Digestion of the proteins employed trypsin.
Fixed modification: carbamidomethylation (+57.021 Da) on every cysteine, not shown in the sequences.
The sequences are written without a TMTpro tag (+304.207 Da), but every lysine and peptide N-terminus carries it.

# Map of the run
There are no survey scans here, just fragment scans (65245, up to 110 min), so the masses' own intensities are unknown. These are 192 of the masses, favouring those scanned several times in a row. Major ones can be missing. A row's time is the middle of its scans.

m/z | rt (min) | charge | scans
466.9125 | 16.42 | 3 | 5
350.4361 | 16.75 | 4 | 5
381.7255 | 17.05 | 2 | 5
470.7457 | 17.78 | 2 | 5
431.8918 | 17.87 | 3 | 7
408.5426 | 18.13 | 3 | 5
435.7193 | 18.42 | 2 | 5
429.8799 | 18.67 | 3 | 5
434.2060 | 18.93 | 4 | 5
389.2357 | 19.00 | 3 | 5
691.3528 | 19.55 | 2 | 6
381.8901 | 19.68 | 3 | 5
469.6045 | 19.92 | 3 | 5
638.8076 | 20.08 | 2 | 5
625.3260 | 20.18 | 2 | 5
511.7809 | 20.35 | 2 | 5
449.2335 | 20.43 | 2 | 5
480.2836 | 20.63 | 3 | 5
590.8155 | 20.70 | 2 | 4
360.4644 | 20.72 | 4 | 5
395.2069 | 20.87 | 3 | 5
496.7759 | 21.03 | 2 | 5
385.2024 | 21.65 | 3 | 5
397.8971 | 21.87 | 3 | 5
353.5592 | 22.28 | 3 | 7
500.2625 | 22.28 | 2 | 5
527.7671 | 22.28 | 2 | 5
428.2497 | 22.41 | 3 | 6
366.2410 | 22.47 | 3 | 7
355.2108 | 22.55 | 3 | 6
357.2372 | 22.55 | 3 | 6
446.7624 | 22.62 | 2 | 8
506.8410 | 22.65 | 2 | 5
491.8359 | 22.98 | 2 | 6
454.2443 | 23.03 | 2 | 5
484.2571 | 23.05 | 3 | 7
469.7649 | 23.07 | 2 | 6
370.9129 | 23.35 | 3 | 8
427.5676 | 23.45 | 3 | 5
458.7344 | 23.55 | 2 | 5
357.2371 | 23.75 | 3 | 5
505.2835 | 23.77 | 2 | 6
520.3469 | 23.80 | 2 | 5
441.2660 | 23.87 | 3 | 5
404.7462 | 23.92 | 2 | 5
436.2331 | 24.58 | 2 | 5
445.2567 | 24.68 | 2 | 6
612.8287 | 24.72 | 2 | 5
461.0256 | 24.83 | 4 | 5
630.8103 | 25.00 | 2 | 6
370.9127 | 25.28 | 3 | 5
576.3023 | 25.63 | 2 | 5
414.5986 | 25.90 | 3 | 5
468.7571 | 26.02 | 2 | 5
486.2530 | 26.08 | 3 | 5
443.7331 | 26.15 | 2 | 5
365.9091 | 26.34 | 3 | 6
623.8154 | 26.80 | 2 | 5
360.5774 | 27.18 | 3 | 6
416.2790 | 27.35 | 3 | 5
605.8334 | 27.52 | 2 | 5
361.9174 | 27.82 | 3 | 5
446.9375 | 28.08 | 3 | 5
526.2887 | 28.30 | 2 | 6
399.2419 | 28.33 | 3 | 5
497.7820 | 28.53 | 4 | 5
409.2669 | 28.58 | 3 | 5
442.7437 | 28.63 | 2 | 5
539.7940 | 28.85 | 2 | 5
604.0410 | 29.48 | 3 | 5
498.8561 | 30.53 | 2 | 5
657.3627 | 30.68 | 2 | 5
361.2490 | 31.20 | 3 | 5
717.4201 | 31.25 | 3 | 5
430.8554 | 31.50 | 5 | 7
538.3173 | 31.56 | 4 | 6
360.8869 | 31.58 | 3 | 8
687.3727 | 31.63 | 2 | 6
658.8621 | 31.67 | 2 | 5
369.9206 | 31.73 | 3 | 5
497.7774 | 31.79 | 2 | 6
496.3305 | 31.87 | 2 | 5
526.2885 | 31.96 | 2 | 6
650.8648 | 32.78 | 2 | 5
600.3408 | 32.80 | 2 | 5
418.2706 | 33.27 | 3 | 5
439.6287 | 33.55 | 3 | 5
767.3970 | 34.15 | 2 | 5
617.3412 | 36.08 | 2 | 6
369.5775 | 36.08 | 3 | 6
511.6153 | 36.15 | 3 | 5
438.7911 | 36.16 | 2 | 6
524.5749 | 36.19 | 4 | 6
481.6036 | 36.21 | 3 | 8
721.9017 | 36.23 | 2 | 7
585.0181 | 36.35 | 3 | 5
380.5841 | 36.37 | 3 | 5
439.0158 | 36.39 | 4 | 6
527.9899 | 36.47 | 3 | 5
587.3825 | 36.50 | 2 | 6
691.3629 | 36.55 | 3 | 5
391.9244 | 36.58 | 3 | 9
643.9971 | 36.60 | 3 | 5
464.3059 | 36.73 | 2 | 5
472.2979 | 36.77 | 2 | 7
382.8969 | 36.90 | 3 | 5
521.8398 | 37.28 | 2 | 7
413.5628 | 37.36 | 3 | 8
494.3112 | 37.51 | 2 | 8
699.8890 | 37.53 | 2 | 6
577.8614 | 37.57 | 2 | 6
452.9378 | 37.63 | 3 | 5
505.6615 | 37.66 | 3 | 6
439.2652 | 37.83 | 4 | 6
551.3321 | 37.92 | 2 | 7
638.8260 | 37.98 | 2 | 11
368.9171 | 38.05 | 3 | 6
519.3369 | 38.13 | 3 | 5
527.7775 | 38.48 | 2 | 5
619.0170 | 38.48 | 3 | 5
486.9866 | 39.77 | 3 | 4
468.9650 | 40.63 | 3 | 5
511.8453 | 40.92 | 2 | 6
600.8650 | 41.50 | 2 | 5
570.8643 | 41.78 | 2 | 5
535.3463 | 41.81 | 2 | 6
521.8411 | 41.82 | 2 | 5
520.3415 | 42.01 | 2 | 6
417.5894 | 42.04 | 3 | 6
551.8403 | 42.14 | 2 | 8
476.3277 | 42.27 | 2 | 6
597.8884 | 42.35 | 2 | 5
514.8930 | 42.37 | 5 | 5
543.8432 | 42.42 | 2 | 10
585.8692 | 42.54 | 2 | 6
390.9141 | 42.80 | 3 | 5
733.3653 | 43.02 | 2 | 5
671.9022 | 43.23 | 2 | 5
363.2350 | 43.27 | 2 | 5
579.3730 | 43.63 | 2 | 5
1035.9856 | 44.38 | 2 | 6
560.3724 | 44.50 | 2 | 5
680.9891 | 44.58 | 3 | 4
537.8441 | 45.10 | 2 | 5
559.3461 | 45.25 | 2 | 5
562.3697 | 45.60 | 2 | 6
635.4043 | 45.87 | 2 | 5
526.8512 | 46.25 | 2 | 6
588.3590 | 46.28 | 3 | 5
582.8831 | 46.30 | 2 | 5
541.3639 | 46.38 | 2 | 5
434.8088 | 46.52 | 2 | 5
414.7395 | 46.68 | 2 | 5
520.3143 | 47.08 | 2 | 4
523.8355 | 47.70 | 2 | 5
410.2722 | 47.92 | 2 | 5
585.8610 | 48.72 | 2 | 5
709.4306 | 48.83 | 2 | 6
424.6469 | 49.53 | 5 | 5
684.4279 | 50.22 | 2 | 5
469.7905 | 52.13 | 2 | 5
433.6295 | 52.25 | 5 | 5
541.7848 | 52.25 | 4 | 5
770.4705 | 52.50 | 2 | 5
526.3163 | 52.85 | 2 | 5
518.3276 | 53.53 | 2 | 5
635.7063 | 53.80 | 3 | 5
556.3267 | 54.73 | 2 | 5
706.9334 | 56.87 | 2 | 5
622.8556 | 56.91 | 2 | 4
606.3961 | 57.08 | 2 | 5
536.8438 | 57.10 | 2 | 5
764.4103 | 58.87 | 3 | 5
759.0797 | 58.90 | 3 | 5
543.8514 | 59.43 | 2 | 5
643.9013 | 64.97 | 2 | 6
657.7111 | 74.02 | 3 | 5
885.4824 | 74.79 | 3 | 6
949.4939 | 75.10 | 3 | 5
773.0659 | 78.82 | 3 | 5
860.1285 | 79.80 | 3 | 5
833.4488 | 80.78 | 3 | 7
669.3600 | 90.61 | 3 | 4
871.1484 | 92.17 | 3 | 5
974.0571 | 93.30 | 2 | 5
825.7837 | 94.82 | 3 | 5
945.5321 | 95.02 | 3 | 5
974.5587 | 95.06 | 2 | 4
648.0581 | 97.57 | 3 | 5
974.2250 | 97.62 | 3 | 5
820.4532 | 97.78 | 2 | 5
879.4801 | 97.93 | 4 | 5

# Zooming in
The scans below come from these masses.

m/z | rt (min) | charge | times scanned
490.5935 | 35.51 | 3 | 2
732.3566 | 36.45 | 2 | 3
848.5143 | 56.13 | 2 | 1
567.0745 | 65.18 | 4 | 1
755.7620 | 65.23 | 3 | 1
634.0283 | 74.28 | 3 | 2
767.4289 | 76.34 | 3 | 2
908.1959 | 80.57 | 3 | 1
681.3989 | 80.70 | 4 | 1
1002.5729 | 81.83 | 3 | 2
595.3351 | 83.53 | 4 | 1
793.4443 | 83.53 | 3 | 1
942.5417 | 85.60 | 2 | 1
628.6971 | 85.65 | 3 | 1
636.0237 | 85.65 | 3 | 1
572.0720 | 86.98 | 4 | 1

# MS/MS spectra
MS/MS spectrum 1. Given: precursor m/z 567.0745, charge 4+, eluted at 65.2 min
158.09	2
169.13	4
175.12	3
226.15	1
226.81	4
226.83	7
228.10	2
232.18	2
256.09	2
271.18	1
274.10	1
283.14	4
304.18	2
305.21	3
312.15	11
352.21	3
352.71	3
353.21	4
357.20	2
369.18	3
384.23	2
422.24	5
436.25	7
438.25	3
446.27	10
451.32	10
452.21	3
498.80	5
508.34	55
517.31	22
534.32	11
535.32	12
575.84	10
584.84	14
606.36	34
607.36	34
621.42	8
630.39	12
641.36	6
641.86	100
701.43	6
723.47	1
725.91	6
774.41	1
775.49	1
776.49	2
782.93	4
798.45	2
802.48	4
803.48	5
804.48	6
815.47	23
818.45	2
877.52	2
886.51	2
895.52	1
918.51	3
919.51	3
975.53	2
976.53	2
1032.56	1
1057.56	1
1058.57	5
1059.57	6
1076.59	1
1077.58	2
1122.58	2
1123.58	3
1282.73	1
Best hit: HRDLLGATNPANALAGTLR
Posterior probability: 99%
Annotation: 158.09 y1-NH3, 175.12 y1, 271.18 y2-NH3, 283.14 NPA internal, 305.21 whole tag, 357.20 b3(2+), 446.27 y4, 498.80 b6(2+), 517.31 y5, 534.32 b7(2+), 575.84 b8-H2O(2+), 584.84 b8(2+), 630.39 y6, 641.86 b9(2+), 701.43 y7, 725.91 b11(2+), 774.41 b12-NH3(2+), 782.93 b12(2+), 798.45 y8-NH3, 815.47 y8, 818.45 b13(2+), 886.51 y9

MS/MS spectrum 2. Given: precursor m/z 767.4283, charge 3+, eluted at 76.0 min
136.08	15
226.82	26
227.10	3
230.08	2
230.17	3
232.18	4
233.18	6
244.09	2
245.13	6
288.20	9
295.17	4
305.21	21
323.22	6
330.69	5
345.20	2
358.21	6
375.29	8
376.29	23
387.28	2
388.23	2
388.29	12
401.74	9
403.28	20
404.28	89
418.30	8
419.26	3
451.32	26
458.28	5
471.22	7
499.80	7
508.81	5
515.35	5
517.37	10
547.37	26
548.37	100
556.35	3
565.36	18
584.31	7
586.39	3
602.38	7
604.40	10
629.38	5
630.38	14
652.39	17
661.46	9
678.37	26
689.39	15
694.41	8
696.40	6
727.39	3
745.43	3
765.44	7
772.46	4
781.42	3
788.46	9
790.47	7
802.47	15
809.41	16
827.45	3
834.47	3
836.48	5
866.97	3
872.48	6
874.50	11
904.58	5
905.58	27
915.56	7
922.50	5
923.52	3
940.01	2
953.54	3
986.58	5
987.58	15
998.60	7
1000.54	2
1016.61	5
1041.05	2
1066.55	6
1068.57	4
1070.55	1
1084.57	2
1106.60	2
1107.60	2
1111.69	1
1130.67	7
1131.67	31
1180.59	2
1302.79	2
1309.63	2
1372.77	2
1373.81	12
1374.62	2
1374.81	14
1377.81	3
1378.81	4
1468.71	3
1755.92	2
Best hit: NGGGVILTITSM[+15.9949]AAENK
Posterior probability: 90%
Annotation: 305.21 whole tag, 419.26 b1, 451.32 y1, 565.36 y2, 689.39 b5, 694.41 y3, 765.44 y4, 802.47 b6, 836.48 y5, 915.56 b7, 998.60 b8-H2O, 1016.61 b8, 1070.55 y7, 1107.60 y8-CH4SO
Likely also present: VPEPFIPK/2 at m/z 767.98, with 548.37 y2, 630.38 b3, 661.46 y3, 874.50 b5, 905.58 y5, 987.58 b6, 1131.67 y7

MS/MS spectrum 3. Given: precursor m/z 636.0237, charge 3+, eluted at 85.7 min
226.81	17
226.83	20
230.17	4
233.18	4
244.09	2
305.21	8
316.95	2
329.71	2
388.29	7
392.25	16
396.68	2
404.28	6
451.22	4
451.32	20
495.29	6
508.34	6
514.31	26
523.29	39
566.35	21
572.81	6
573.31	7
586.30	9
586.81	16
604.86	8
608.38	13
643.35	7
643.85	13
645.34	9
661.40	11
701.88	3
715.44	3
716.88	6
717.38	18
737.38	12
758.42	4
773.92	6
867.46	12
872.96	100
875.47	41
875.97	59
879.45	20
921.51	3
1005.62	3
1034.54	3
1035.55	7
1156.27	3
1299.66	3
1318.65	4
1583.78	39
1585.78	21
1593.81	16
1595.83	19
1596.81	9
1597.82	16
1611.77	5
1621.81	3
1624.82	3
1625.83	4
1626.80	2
Best hit: SMIQDLVGEVGK with a sodium ion in place of a proton (+21.982 Da) (unlocalised)
Posterior probability: 90%
Annotation: 305.21 whole tag, 392.25 b1, 451.32 y1, 495.29 a2, 508.34 y2, 514.31 y7(2+), 523.29 b2, 608.38 a3, 879.45 b5, 1299.66 b9

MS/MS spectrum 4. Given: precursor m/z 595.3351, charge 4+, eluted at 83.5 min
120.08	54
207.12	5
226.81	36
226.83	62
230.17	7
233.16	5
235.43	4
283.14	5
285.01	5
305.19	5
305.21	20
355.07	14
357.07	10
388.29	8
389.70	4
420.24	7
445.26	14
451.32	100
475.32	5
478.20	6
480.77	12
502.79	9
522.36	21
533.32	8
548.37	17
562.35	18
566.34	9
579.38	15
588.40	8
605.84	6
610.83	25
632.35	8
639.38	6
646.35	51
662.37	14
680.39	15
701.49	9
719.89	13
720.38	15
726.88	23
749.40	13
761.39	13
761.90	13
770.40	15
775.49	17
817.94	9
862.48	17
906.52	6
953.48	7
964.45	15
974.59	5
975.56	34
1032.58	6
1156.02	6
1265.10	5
Best hit: DIESLLPHNESLFQK
Posterior probability: 99%
Annotation: 120.08 imm F, 305.21 whole tag, 420.24 b1, 451.32 y1, 478.20 PHNE internal, 533.32 b2, 562.35 y2-NH3, 579.38 y2, 662.37 b3, 726.88 b10(2+), 749.40 b4, 761.39 b11-H2O(2+), 761.90 b11-H2O(2+) M+1, 770.40 b11(2+), 817.94 b12-H2O(2+), 862.48 b5, 975.56 b6

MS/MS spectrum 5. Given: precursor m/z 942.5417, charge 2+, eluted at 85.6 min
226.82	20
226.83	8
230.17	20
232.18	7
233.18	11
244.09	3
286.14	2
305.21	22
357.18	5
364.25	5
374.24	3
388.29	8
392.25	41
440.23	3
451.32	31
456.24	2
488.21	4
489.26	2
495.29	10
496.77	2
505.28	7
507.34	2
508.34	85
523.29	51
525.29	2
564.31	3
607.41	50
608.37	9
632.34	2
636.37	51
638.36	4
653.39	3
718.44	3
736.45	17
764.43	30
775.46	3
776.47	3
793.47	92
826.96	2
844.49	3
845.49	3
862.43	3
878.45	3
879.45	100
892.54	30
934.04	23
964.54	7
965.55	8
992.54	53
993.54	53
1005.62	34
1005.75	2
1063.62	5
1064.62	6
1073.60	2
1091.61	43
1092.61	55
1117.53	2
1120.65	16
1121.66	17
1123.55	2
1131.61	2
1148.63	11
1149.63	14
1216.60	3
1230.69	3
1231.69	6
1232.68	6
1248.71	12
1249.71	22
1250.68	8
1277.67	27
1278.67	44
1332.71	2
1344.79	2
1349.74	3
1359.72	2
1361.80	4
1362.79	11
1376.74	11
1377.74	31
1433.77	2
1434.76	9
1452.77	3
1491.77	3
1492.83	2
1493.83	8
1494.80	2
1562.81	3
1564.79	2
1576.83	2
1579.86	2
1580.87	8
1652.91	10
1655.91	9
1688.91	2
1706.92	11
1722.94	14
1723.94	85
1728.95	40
Compared with scan 3, the neutral mass is about 21.98 Da lighter. Recurring here: scan 3's b1, b2, b5, y1 and y2. Moved by the same mass: scan 3's b9 to 1277.67.
Best hit: SMIQDLVGEVGK
Posterior probability: 99%
Annotation: 244.09 QD internal, 286.14 VGE internal, 305.21 whole tag, 357.18 IQD internal, 364.25 a1, 392.25 b1, 451.32 y1, 456.24 QDLV internal, 488.21 MIQD internal, 495.29 a2, 505.28 b2-H2O, 508.34 y2, 523.29 b2, 607.41 y3, 608.37 a3, 636.37 b3, 718.44 y4-H2O, 736.45 y4, 764.43 b4, 775.46 y5-H2O, 776.47 y5-H2O M+1, 793.47 y5, 862.43 b5-NH3, 879.45 b5, 892.54 y6, 964.54 a6, 992.54 b6, 993.54 b6 M+1, 1005.62 y7, 1063.62 a7, 1064.62 a7 M+1, 1073.60 b7-H2O, 1091.61 b7, 1092.61 b7 M+1, 1120.65 y8, 1121.66 y8 M+1, 1148.63 b8, 1149.63 b8 M+1, 1230.69 y9-H2O, 1231.69 y9-NH3, 1232.68 y9-NH3 M+1, 1248.71 y9, 1277.67 b9, 1359.72 b10-NH3, 1361.80 y10, 1376.74 b10, 1433.77 b11, 1492.83 y11

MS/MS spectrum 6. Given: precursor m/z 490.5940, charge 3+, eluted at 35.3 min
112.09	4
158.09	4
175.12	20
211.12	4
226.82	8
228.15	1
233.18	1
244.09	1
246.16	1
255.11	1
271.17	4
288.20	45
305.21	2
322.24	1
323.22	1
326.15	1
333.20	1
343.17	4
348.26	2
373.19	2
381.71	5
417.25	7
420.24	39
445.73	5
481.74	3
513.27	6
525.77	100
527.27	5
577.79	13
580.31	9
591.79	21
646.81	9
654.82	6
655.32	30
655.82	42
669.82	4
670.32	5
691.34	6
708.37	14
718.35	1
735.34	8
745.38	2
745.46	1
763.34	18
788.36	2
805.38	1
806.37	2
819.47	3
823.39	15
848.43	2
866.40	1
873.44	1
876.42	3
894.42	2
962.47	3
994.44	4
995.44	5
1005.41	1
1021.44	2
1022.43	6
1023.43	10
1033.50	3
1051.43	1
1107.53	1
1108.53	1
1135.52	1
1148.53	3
Best hit: DARDQYEIR
Posterior probability: 99%
Annotation: 112.09 imm R-NH3, 158.09 y1-NH3, 175.12 y1, 228.15 AR internal, 244.09 DQ internal, 271.17 y2-NH3, 288.20 y2, 305.21 whole tag, 343.17 ARD internal, 373.19 b4-NH3(2+), 381.71 b4(2+), 417.25 y3, 420.24 b1, 445.73 b5(2+), 481.74 y7-NH3(2+), 525.77 y8(2+), 527.27 b6(2+), 580.31 y4, 591.79 b7(2+), 691.34 y5-NH3, 708.37 y5, 745.38 b4-NH3, 805.38 y6-H2O, 806.37 y6-NH3, 823.39 y6, 873.44 b5-NH3, 962.47 y7-NH3, 1033.50 y8-NH3

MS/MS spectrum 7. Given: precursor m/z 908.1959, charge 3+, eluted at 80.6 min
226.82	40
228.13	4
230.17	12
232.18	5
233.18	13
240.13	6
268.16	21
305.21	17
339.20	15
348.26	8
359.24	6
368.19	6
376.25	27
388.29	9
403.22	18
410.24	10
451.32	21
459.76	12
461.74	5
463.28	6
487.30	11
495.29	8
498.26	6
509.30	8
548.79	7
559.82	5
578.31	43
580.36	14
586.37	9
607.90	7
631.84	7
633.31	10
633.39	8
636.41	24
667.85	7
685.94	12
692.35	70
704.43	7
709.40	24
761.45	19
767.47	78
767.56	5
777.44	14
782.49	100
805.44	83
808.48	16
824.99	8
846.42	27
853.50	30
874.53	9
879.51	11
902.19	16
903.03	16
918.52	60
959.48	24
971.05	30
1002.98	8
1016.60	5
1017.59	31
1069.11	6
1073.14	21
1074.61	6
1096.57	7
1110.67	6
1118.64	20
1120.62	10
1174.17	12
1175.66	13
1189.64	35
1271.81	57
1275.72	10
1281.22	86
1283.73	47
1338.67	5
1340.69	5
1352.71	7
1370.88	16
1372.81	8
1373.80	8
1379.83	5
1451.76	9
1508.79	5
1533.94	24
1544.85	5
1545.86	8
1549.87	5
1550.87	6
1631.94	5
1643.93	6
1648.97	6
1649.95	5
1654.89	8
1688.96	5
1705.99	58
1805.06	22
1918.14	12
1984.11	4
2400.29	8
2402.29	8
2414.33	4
Best hit: ASDNILVGDYVGKPVVQALR
Posterior probability: 99%
Annotation: 228.13 NI internal, 305.21 whole tag, 348.26 a1, 359.24 y3, 376.25 b1, 463.28 b2, 487.30 y4, 495.29 PVVQA internal, 578.31 b3, 586.37 y5, 607.90 y8(2+), 636.41 y9(2+), 685.94 y10(2+), 692.35 b4, 767.47 y11(2+), 777.44 a5, 782.49 y7, 805.44 b5, 824.99 y12(2+), 853.50 y13(2+), 902.19 precursor-H2O(3+), 903.03 y14(2+), 918.52 b6, 971.05 b13(2+), 1017.59 b7, 1069.11 b15(2+), 1073.14 y17(2+), 1074.61 b8, 1118.64 b16(2+), 1174.17 y19(2+), 1189.64 b9, 1271.81 y9, 1352.71 b10, 1370.88 y10, 1451.76 b11, 1508.79 b12, 1533.94 y11, 1631.94 y12-NH3, 1648.97 y12, 1688.96 y13-NH3, 1705.99 y13, 1805.06 y14, 1918.14 y15

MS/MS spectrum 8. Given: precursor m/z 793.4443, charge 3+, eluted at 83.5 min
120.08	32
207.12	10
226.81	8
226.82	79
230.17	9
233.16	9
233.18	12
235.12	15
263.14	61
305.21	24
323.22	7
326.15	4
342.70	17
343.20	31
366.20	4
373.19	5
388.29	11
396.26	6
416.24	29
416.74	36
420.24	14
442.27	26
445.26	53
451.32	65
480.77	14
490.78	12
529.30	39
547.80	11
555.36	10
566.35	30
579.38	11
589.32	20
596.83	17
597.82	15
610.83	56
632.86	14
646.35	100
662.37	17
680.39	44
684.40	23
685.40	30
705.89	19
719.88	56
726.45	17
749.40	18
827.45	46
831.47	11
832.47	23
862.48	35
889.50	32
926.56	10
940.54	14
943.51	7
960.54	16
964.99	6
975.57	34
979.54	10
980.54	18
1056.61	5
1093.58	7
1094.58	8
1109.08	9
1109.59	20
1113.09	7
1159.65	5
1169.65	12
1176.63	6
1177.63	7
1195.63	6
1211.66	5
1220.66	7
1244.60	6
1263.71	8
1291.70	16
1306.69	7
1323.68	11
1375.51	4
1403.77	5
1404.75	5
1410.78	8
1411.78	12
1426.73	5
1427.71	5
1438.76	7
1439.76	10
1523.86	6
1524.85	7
Same neutral mass as scan 4, at another charge and at about the same time. Shared peaks include scan 4's b1, b3, b4, b5, b6, y1 and y2.
Best hit: DIESLLPHNESLFQK
Posterior probability: 99%
Annotation: 120.08 imm F, 305.21 whole tag, 420.24 b1, 451.32 y1, 579.38 y2, 662.37 b3, 726.45 y3, 749.40 b4, 862.48 b5, 926.56 y5, 975.57 b6, 1169.65 y7
Likely also present: RIAEDAPYAFLFNDK/3 at m/z 793.44, with 566.35 y2, 680.39 y3, 827.45 y4, 889.50 b5, 940.54 y5, 960.54 b6, 1220.66 b8, 1291.70 b9, 1438.76 b10

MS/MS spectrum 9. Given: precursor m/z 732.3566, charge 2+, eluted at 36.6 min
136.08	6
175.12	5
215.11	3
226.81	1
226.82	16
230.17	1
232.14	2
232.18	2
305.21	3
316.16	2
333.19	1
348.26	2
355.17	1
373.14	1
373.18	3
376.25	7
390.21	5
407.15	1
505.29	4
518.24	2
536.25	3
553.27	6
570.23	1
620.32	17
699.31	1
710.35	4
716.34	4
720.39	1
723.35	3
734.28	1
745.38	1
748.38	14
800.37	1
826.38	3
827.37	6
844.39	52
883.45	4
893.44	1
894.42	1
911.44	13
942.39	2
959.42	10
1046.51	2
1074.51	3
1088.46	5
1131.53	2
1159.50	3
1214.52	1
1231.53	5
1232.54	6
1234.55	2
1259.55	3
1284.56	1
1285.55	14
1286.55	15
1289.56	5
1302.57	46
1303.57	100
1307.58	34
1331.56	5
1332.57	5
Best hit: AEN[+0.9840]QYYGTGR
Posterior probability: 99%
Annotation: 136.08 imm Y, 175.12 y1, 215.11 y2-NH3, 232.14 y2, 305.21 whole tag, 316.16 y3-NH3, 333.19 y3, 348.26 a1, 373.14 EN[+0.9840]Q internal, 373.18 y4-NH3, 376.25 b1, 390.21 y4, 407.15 N[+0.9840]QY internal, 505.29 b2, 536.25 y5-NH3, 553.27 y5, 620.32 b3, 699.31 y6-NH3, 716.34 y6, 720.39 a4, 723.35 precursor-H2O(2+), 748.38 b4, 826.38 y7-H2O, 827.37 y7-NH3, 844.39 y7, 883.45 a5, 893.44 b5-H2O, 894.42 b5-NH3, 911.44 b5, 942.39 y8-NH3, 959.42 y8, 1046.51 a6, 1074.51 b6, 1088.46 y9, 1131.53 b7

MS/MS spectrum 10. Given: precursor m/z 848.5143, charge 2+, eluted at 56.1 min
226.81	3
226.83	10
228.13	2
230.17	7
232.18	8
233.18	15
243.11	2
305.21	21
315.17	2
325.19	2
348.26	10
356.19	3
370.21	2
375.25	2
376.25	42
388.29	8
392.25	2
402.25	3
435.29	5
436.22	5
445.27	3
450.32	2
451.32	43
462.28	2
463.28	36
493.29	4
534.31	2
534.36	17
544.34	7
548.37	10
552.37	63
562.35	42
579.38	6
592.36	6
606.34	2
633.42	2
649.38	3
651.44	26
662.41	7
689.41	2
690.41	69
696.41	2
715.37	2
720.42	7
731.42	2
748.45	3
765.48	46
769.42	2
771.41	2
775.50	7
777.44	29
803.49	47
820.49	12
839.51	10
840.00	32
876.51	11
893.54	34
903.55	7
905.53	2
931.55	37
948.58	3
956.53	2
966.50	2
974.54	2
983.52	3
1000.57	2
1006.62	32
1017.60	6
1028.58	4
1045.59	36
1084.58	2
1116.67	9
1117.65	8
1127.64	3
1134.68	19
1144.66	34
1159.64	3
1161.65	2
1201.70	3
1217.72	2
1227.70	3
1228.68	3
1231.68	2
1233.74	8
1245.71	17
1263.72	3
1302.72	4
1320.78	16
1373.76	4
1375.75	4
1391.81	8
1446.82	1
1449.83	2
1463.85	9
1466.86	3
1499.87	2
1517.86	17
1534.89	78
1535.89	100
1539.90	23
Best hit: ASVQLQNVTK
Posterior probability: 99%
Annotation: 228.13 VQ internal, 243.11 QN internal, 305.21 whole tag, 315.17 SVQ internal, 348.26 a1, 356.19 LQN internal, 370.21 QLQ internal, 376.25 b1, 435.29 a2, 445.27 b2-H2O, 451.32 y1, 463.28 b2, 534.36 a3, 544.34 b3-H2O, 552.37 y2, 562.35 b3, 633.42 y3-H2O, 651.44 y3, 662.41 a4, 690.41 b4, 748.45 y4-NH3, 765.48 y4, 775.50 a5, 803.49 b5, 839.51 precursor-H2O(2+), 840.00 precursor-NH3(2+), 876.51 y5-NH3, 893.54 y5, 903.55 a6, 931.55 b6, 1006.62 y6, 1017.60 a7, 1028.58 b7-NH3, 1045.59 b7, 1116.67 y7-H2O, 1117.65 y7-NH3, 1127.64 b8-NH3, 1134.68 y7, 1144.66 b8, 1217.72 a9, 1227.70 b9-H2O, 1228.68 b9-NH3, 1233.74 y8, 1245.71 b9, 1320.78 y9

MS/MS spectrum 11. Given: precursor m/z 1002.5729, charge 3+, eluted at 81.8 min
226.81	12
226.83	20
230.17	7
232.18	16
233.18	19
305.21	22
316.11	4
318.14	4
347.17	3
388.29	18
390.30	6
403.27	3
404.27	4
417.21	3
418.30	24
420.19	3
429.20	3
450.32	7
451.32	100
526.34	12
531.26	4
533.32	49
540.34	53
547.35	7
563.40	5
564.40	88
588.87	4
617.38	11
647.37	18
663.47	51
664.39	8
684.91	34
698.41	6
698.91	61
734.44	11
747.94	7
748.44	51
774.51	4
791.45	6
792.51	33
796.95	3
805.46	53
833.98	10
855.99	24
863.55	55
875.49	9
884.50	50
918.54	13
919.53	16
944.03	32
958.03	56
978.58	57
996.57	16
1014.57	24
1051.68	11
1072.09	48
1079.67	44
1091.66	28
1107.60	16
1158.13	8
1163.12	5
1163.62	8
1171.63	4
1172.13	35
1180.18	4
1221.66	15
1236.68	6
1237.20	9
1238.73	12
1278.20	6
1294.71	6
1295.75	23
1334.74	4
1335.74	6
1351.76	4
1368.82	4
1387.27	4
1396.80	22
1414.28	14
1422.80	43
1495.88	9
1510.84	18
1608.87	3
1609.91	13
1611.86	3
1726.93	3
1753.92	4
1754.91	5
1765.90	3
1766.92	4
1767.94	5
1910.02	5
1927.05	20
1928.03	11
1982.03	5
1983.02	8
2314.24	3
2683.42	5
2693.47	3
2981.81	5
Best hit: LDNKPGYVNTGFIDAEVLK
Posterior probability: 75%
Not ruled out: IDNKPGYVNTGFIDAEVLK - 20%
Leucine and isoleucine cannot be told apart here.
Annotation under the best match: 305.21 whole tag, 316.11 DAE internal, 318.14 PGY internal, 390.30 a1, 417.21 PGYV internal, 418.30 b1, 420.19 NTGF internal, 429.20 IDAE internal, 451.32 y1, 531.26 PGYVN internal, 533.32 b2, 540.34 b4(2+), 547.35 NK internal, 564.40 y2, 588.87 b5(2+), 617.38 b6(2+), 647.37 b3, 663.47 y3, 698.91 b7(2+), 748.44 b8(2+), 774.51 y4-H2O, 792.51 y4, 796.95 b9-NH3(2+), 805.46 b9(2+), 855.99 b10(2+), 863.55 y5, 875.49 b11-H2O(2+), 884.50 b11(2+), 958.03 b12(2+), 978.58 y6, 996.57 precursor-H2O(3+), 1014.57 b13(2+), 1051.68 a4, 1072.09 b14(2+), 1079.67 b4, 1091.66 y7, 1107.60 b15(2+), 1163.12 b16-H2O(2+), 1163.62 b16-NH3(2+), 1172.13 b16(2+), 1180.18 y16(2+), 1221.66 b17(2+), 1237.20 y17(2+), 1238.73 y8, 1278.20 b18(2+), 1294.71 y18(2+), 1295.75 y9, 1368.82 a7, 1396.80 b7, 1495.88 b8, 1510.84 y11, 1609.91 b9, 1910.02 y15-NH3, 1927.05 y15

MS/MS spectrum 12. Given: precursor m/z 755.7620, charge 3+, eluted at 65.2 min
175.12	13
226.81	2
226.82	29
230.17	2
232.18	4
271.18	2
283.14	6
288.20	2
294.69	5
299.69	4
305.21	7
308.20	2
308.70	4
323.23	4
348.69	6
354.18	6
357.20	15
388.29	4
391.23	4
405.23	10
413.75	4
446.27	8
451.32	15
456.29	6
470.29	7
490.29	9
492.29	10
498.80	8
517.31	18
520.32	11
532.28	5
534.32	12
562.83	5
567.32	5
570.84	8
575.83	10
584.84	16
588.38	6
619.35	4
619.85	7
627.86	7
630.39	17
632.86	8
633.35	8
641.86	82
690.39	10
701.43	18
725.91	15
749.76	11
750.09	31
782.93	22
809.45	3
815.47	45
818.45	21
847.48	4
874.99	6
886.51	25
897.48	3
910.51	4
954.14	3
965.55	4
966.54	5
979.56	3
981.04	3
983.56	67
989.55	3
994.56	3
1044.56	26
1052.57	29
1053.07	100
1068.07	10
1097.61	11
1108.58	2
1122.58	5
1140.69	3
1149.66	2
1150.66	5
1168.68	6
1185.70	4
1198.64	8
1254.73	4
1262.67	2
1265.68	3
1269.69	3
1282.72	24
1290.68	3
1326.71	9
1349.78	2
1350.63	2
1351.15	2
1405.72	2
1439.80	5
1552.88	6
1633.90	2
The same neutral mass as scan 1, in a different charge state and at about the same time. The peaks in common include that scan's b13(2+), y1, y4, y5, y6, y7, y8 and y9.
Best hit: HRDLLGATNPANALAGTLR
Posterior probability: 99%
Annotation: 175.12 y1, 271.18 y2-NH3, 283.14 NPA internal, 288.20 y2, 299.69 b2(2+), 305.21 whole tag, 348.69 b3-NH3(2+), 354.18 PANA internal, 357.20 b3(2+), 405.23 b4-NH3(2+), 413.75 b4(2+), 446.27 y4, 470.29 b5(2+), 490.29 b6-NH3(2+), 492.29 y10(2+), 498.80 b6(2+), 517.31 y5, 534.32 b7(2+), 575.83 b8-H2O(2+), 584.84 b8(2+), 630.39 y6, 632.86 b9-H2O(2+), 633.35 b9-NH3(2+), 641.86 b9(2+), 690.39 b10(2+), 701.43 y7, 725.91 b11(2+), 749.76 precursor-H2O(3+), 750.09 precursor-NH3(3+), 782.93 b12(2+), 815.47 y8, 818.45 b13(2+), 874.99 b14(2+), 886.51 y9, 910.51 b15(2+), 965.55 y10-H2O, 966.54 y10-NH3, 979.56 b6-NH3, 983.56 y10, 989.55 b17(2+), 1097.61 y11, 1150.66 b8-H2O, 1168.68 b8, 1198.64 y12, 1254.73 a9, 1265.68 b9-NH3, 1269.69 y13, 1282.72 b9, 1326.71 y14, 1439.80 y15, 1552.88 y16

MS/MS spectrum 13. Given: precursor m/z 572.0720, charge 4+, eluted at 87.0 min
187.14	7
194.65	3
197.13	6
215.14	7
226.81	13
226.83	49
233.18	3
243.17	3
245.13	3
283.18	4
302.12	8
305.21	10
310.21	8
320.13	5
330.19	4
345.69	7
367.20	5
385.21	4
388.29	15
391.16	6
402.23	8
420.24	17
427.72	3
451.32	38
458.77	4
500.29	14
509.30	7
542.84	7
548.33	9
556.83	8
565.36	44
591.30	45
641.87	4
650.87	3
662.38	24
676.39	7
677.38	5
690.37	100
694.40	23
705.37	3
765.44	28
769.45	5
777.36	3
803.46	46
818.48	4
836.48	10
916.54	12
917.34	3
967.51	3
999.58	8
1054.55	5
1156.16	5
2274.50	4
Against scan 2, the neutral mass is about 15.00 Da lighter. Shared peaks include scan 2's y1, y2, y3, y4 and y5.
Best hit: N[+0.9840]GGGVILTITSMAAENK
Posterior probability: 99%
Annotation: 187.14 LT-CO internal, 197.13 LT-H2O internal, 215.14 LT internal, 283.18 y2(2+), 302.12 TSM-H2O internal, 305.21 whole tag, 320.13 TSM internal, 391.16 TSMA internal, 420.24 b1, 451.32 y1, 548.33 y2-NH3, 565.36 y2, 591.30 b4, 662.38 a5, 676.39 y3-H2O, 677.38 y3-NH3, 690.37 b5, 694.40 y3, 765.44 y4, 803.46 b6, 818.48 y5-H2O, 836.48 y5, 916.54 b7, 967.51 y6, 999.58 b8-H2O, 1054.55 y7

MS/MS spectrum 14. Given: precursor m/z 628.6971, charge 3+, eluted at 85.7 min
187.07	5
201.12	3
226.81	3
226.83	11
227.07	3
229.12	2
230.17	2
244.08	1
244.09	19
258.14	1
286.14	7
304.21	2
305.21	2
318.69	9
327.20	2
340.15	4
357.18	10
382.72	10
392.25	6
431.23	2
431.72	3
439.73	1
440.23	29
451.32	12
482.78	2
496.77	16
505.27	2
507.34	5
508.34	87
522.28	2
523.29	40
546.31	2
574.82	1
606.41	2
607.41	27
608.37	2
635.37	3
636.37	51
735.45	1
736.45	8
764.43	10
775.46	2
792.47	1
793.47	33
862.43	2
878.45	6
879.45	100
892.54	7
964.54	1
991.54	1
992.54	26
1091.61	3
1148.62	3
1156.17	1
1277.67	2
The same neutral mass as scan 5, at another charge and at about the same time. The peaks in common include that scan's b8, b9, y1, y2, y3, y4, y5 and y6.
Best hit: SMIQDLVGEVGK
Posterior probability: 99%
Annotation: 187.07 GE internal, 201.12 DL-CO internal, 229.12 DL internal, 244.09 QD internal, 286.14 VGE internal, 304.21 y3(2+), 305.21 whole tag, 357.18 IQD internal, 392.25 b1, 451.32 y1, 505.27 b2-H2O, 508.34 y2, 523.29 b2, 607.41 y3, 608.37 a3, 636.37 b3, 736.45 y4, 764.43 b4, 775.46 y5-H2O, 793.47 y5, 862.43 b5-NH3, 879.45 b5, 892.54 y6, 964.54 a6, 992.54 b6, 1091.61 b7, 1148.62 b8, 1277.67 b9

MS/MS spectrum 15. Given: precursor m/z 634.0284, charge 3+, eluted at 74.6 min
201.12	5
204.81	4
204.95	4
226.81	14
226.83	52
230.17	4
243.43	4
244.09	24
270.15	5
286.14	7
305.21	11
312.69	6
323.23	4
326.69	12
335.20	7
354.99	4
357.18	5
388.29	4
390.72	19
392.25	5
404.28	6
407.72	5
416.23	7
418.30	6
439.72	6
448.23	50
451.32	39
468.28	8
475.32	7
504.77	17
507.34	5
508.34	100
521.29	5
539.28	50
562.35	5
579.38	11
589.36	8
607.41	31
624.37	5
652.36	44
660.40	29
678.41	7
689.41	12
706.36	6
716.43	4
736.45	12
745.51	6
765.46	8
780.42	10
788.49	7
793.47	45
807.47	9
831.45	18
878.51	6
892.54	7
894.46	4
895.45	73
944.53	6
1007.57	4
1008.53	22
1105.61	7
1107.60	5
Relative to scan 14, the neutral mass is about 15.99 Da heavier. Recurring here: scan 14's b1, y1, y2, y3, y4, y5 and y6. Shifted by that mass: that scan's b2 to 539.28, b3 to 652.36, b4 to 780.42, b5 to 895.45, b6 to 1008.53.
Best hit: SM[+15.9949]IQDLVGEVGK
Posterior probability: 99%
Annotation: 244.09 QD internal, 286.14 VGE internal, 305.21 whole tag, 357.18 IQD internal, 392.25 b1, 451.32 y1, 508.34 y2, 539.28 b2, 607.41 y3, 624.37 a3, 652.36 b3, 716.43 b4-CH4SO, 736.45 y4, 780.42 b4, 793.47 y5, 831.45 b5-CH4SO, 892.54 y6, 895.45 b5, 1008.53 b6, 1107.60 b7

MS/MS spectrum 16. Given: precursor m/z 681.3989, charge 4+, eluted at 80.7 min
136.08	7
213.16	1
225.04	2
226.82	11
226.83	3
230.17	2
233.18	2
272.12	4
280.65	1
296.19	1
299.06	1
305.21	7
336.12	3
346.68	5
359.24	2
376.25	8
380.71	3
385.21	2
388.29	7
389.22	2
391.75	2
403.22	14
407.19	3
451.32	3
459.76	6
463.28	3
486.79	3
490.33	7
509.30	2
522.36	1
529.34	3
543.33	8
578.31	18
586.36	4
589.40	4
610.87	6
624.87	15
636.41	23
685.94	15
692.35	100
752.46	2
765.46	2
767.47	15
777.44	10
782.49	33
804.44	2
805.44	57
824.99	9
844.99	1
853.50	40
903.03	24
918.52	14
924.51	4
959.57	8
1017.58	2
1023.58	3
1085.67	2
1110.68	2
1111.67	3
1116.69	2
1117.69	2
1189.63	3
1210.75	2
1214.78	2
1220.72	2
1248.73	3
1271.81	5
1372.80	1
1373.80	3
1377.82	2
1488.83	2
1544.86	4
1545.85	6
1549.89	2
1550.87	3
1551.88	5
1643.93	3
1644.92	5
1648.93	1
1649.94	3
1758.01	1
The same neutral mass as scan 7, in a different charge state and at about the same time. Recurring here: that scan's y7, y9, y9(2+), y10(2+), y11(2+), y12(2+), y13(2+) and y14(2+).
Best hit: ASDNILVGDYVGKPVVQALR
Posterior probability: 99%
Annotation: 136.08 imm Y, 213.16 LV internal, 272.12 VGD internal, 296.19 PVV internal, 305.21 whole tag, 336.12 GDY internal, 359.24 y3, 376.25 b1, 385.21 LVGD internal, 391.75 y7(2+), 463.28 b2, 490.33 GK internal, 578.31 b3, 586.36 y5, 589.40 VGK internal, 636.41 y9(2+), 685.94 y10(2+), 692.35 b4, 752.46 YVGK internal, 765.46 y7-NH3, 767.47 y11(2+), 777.44 a5, 782.49 y7, 805.44 b5, 824.99 y12(2+), 844.99 y13-NH3(2+), 853.50 y13(2+), 903.03 y14(2+), 918.52 b6, 959.57 y15(2+), 1017.58 b7, 1189.63 b9, 1214.78 y8, 1271.81 y9

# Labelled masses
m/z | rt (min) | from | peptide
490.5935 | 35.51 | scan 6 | DARDQYEIR
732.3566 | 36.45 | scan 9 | AEN[+0.9840]QYYGTGR
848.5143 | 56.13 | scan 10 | ASVQLQNVTK
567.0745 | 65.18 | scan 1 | HRDLLGATNPANALAGTLR
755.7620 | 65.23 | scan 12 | HRDLLGATNPANALAGTLR
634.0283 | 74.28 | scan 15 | SM[+15.9949]IQDLVGEVGK
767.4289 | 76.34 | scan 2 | NGGGVILTITSM[+15.9949]AAENK
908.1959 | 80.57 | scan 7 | ASDNILVGDYVGKPVVQALR
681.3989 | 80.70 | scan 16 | ASDNILVGDYVGKPVVQALR
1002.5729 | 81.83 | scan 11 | LDNKPGYVNTGFIDAEVLK (I or L uncertain)
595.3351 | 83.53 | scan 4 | DIESLLPHNESLFQK
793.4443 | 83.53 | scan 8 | DIESLLPHNESLFQK
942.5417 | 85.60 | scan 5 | SMIQDLVGEVGK
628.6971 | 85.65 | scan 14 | SMIQDLVGEVGK
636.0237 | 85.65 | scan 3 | SMIQDLVGEVGK and a sodium ion in place of a proton (+21.982 Da), position not fixed by the fragments
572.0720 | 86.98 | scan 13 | N[+0.9840]GGGVILTITSMAAENK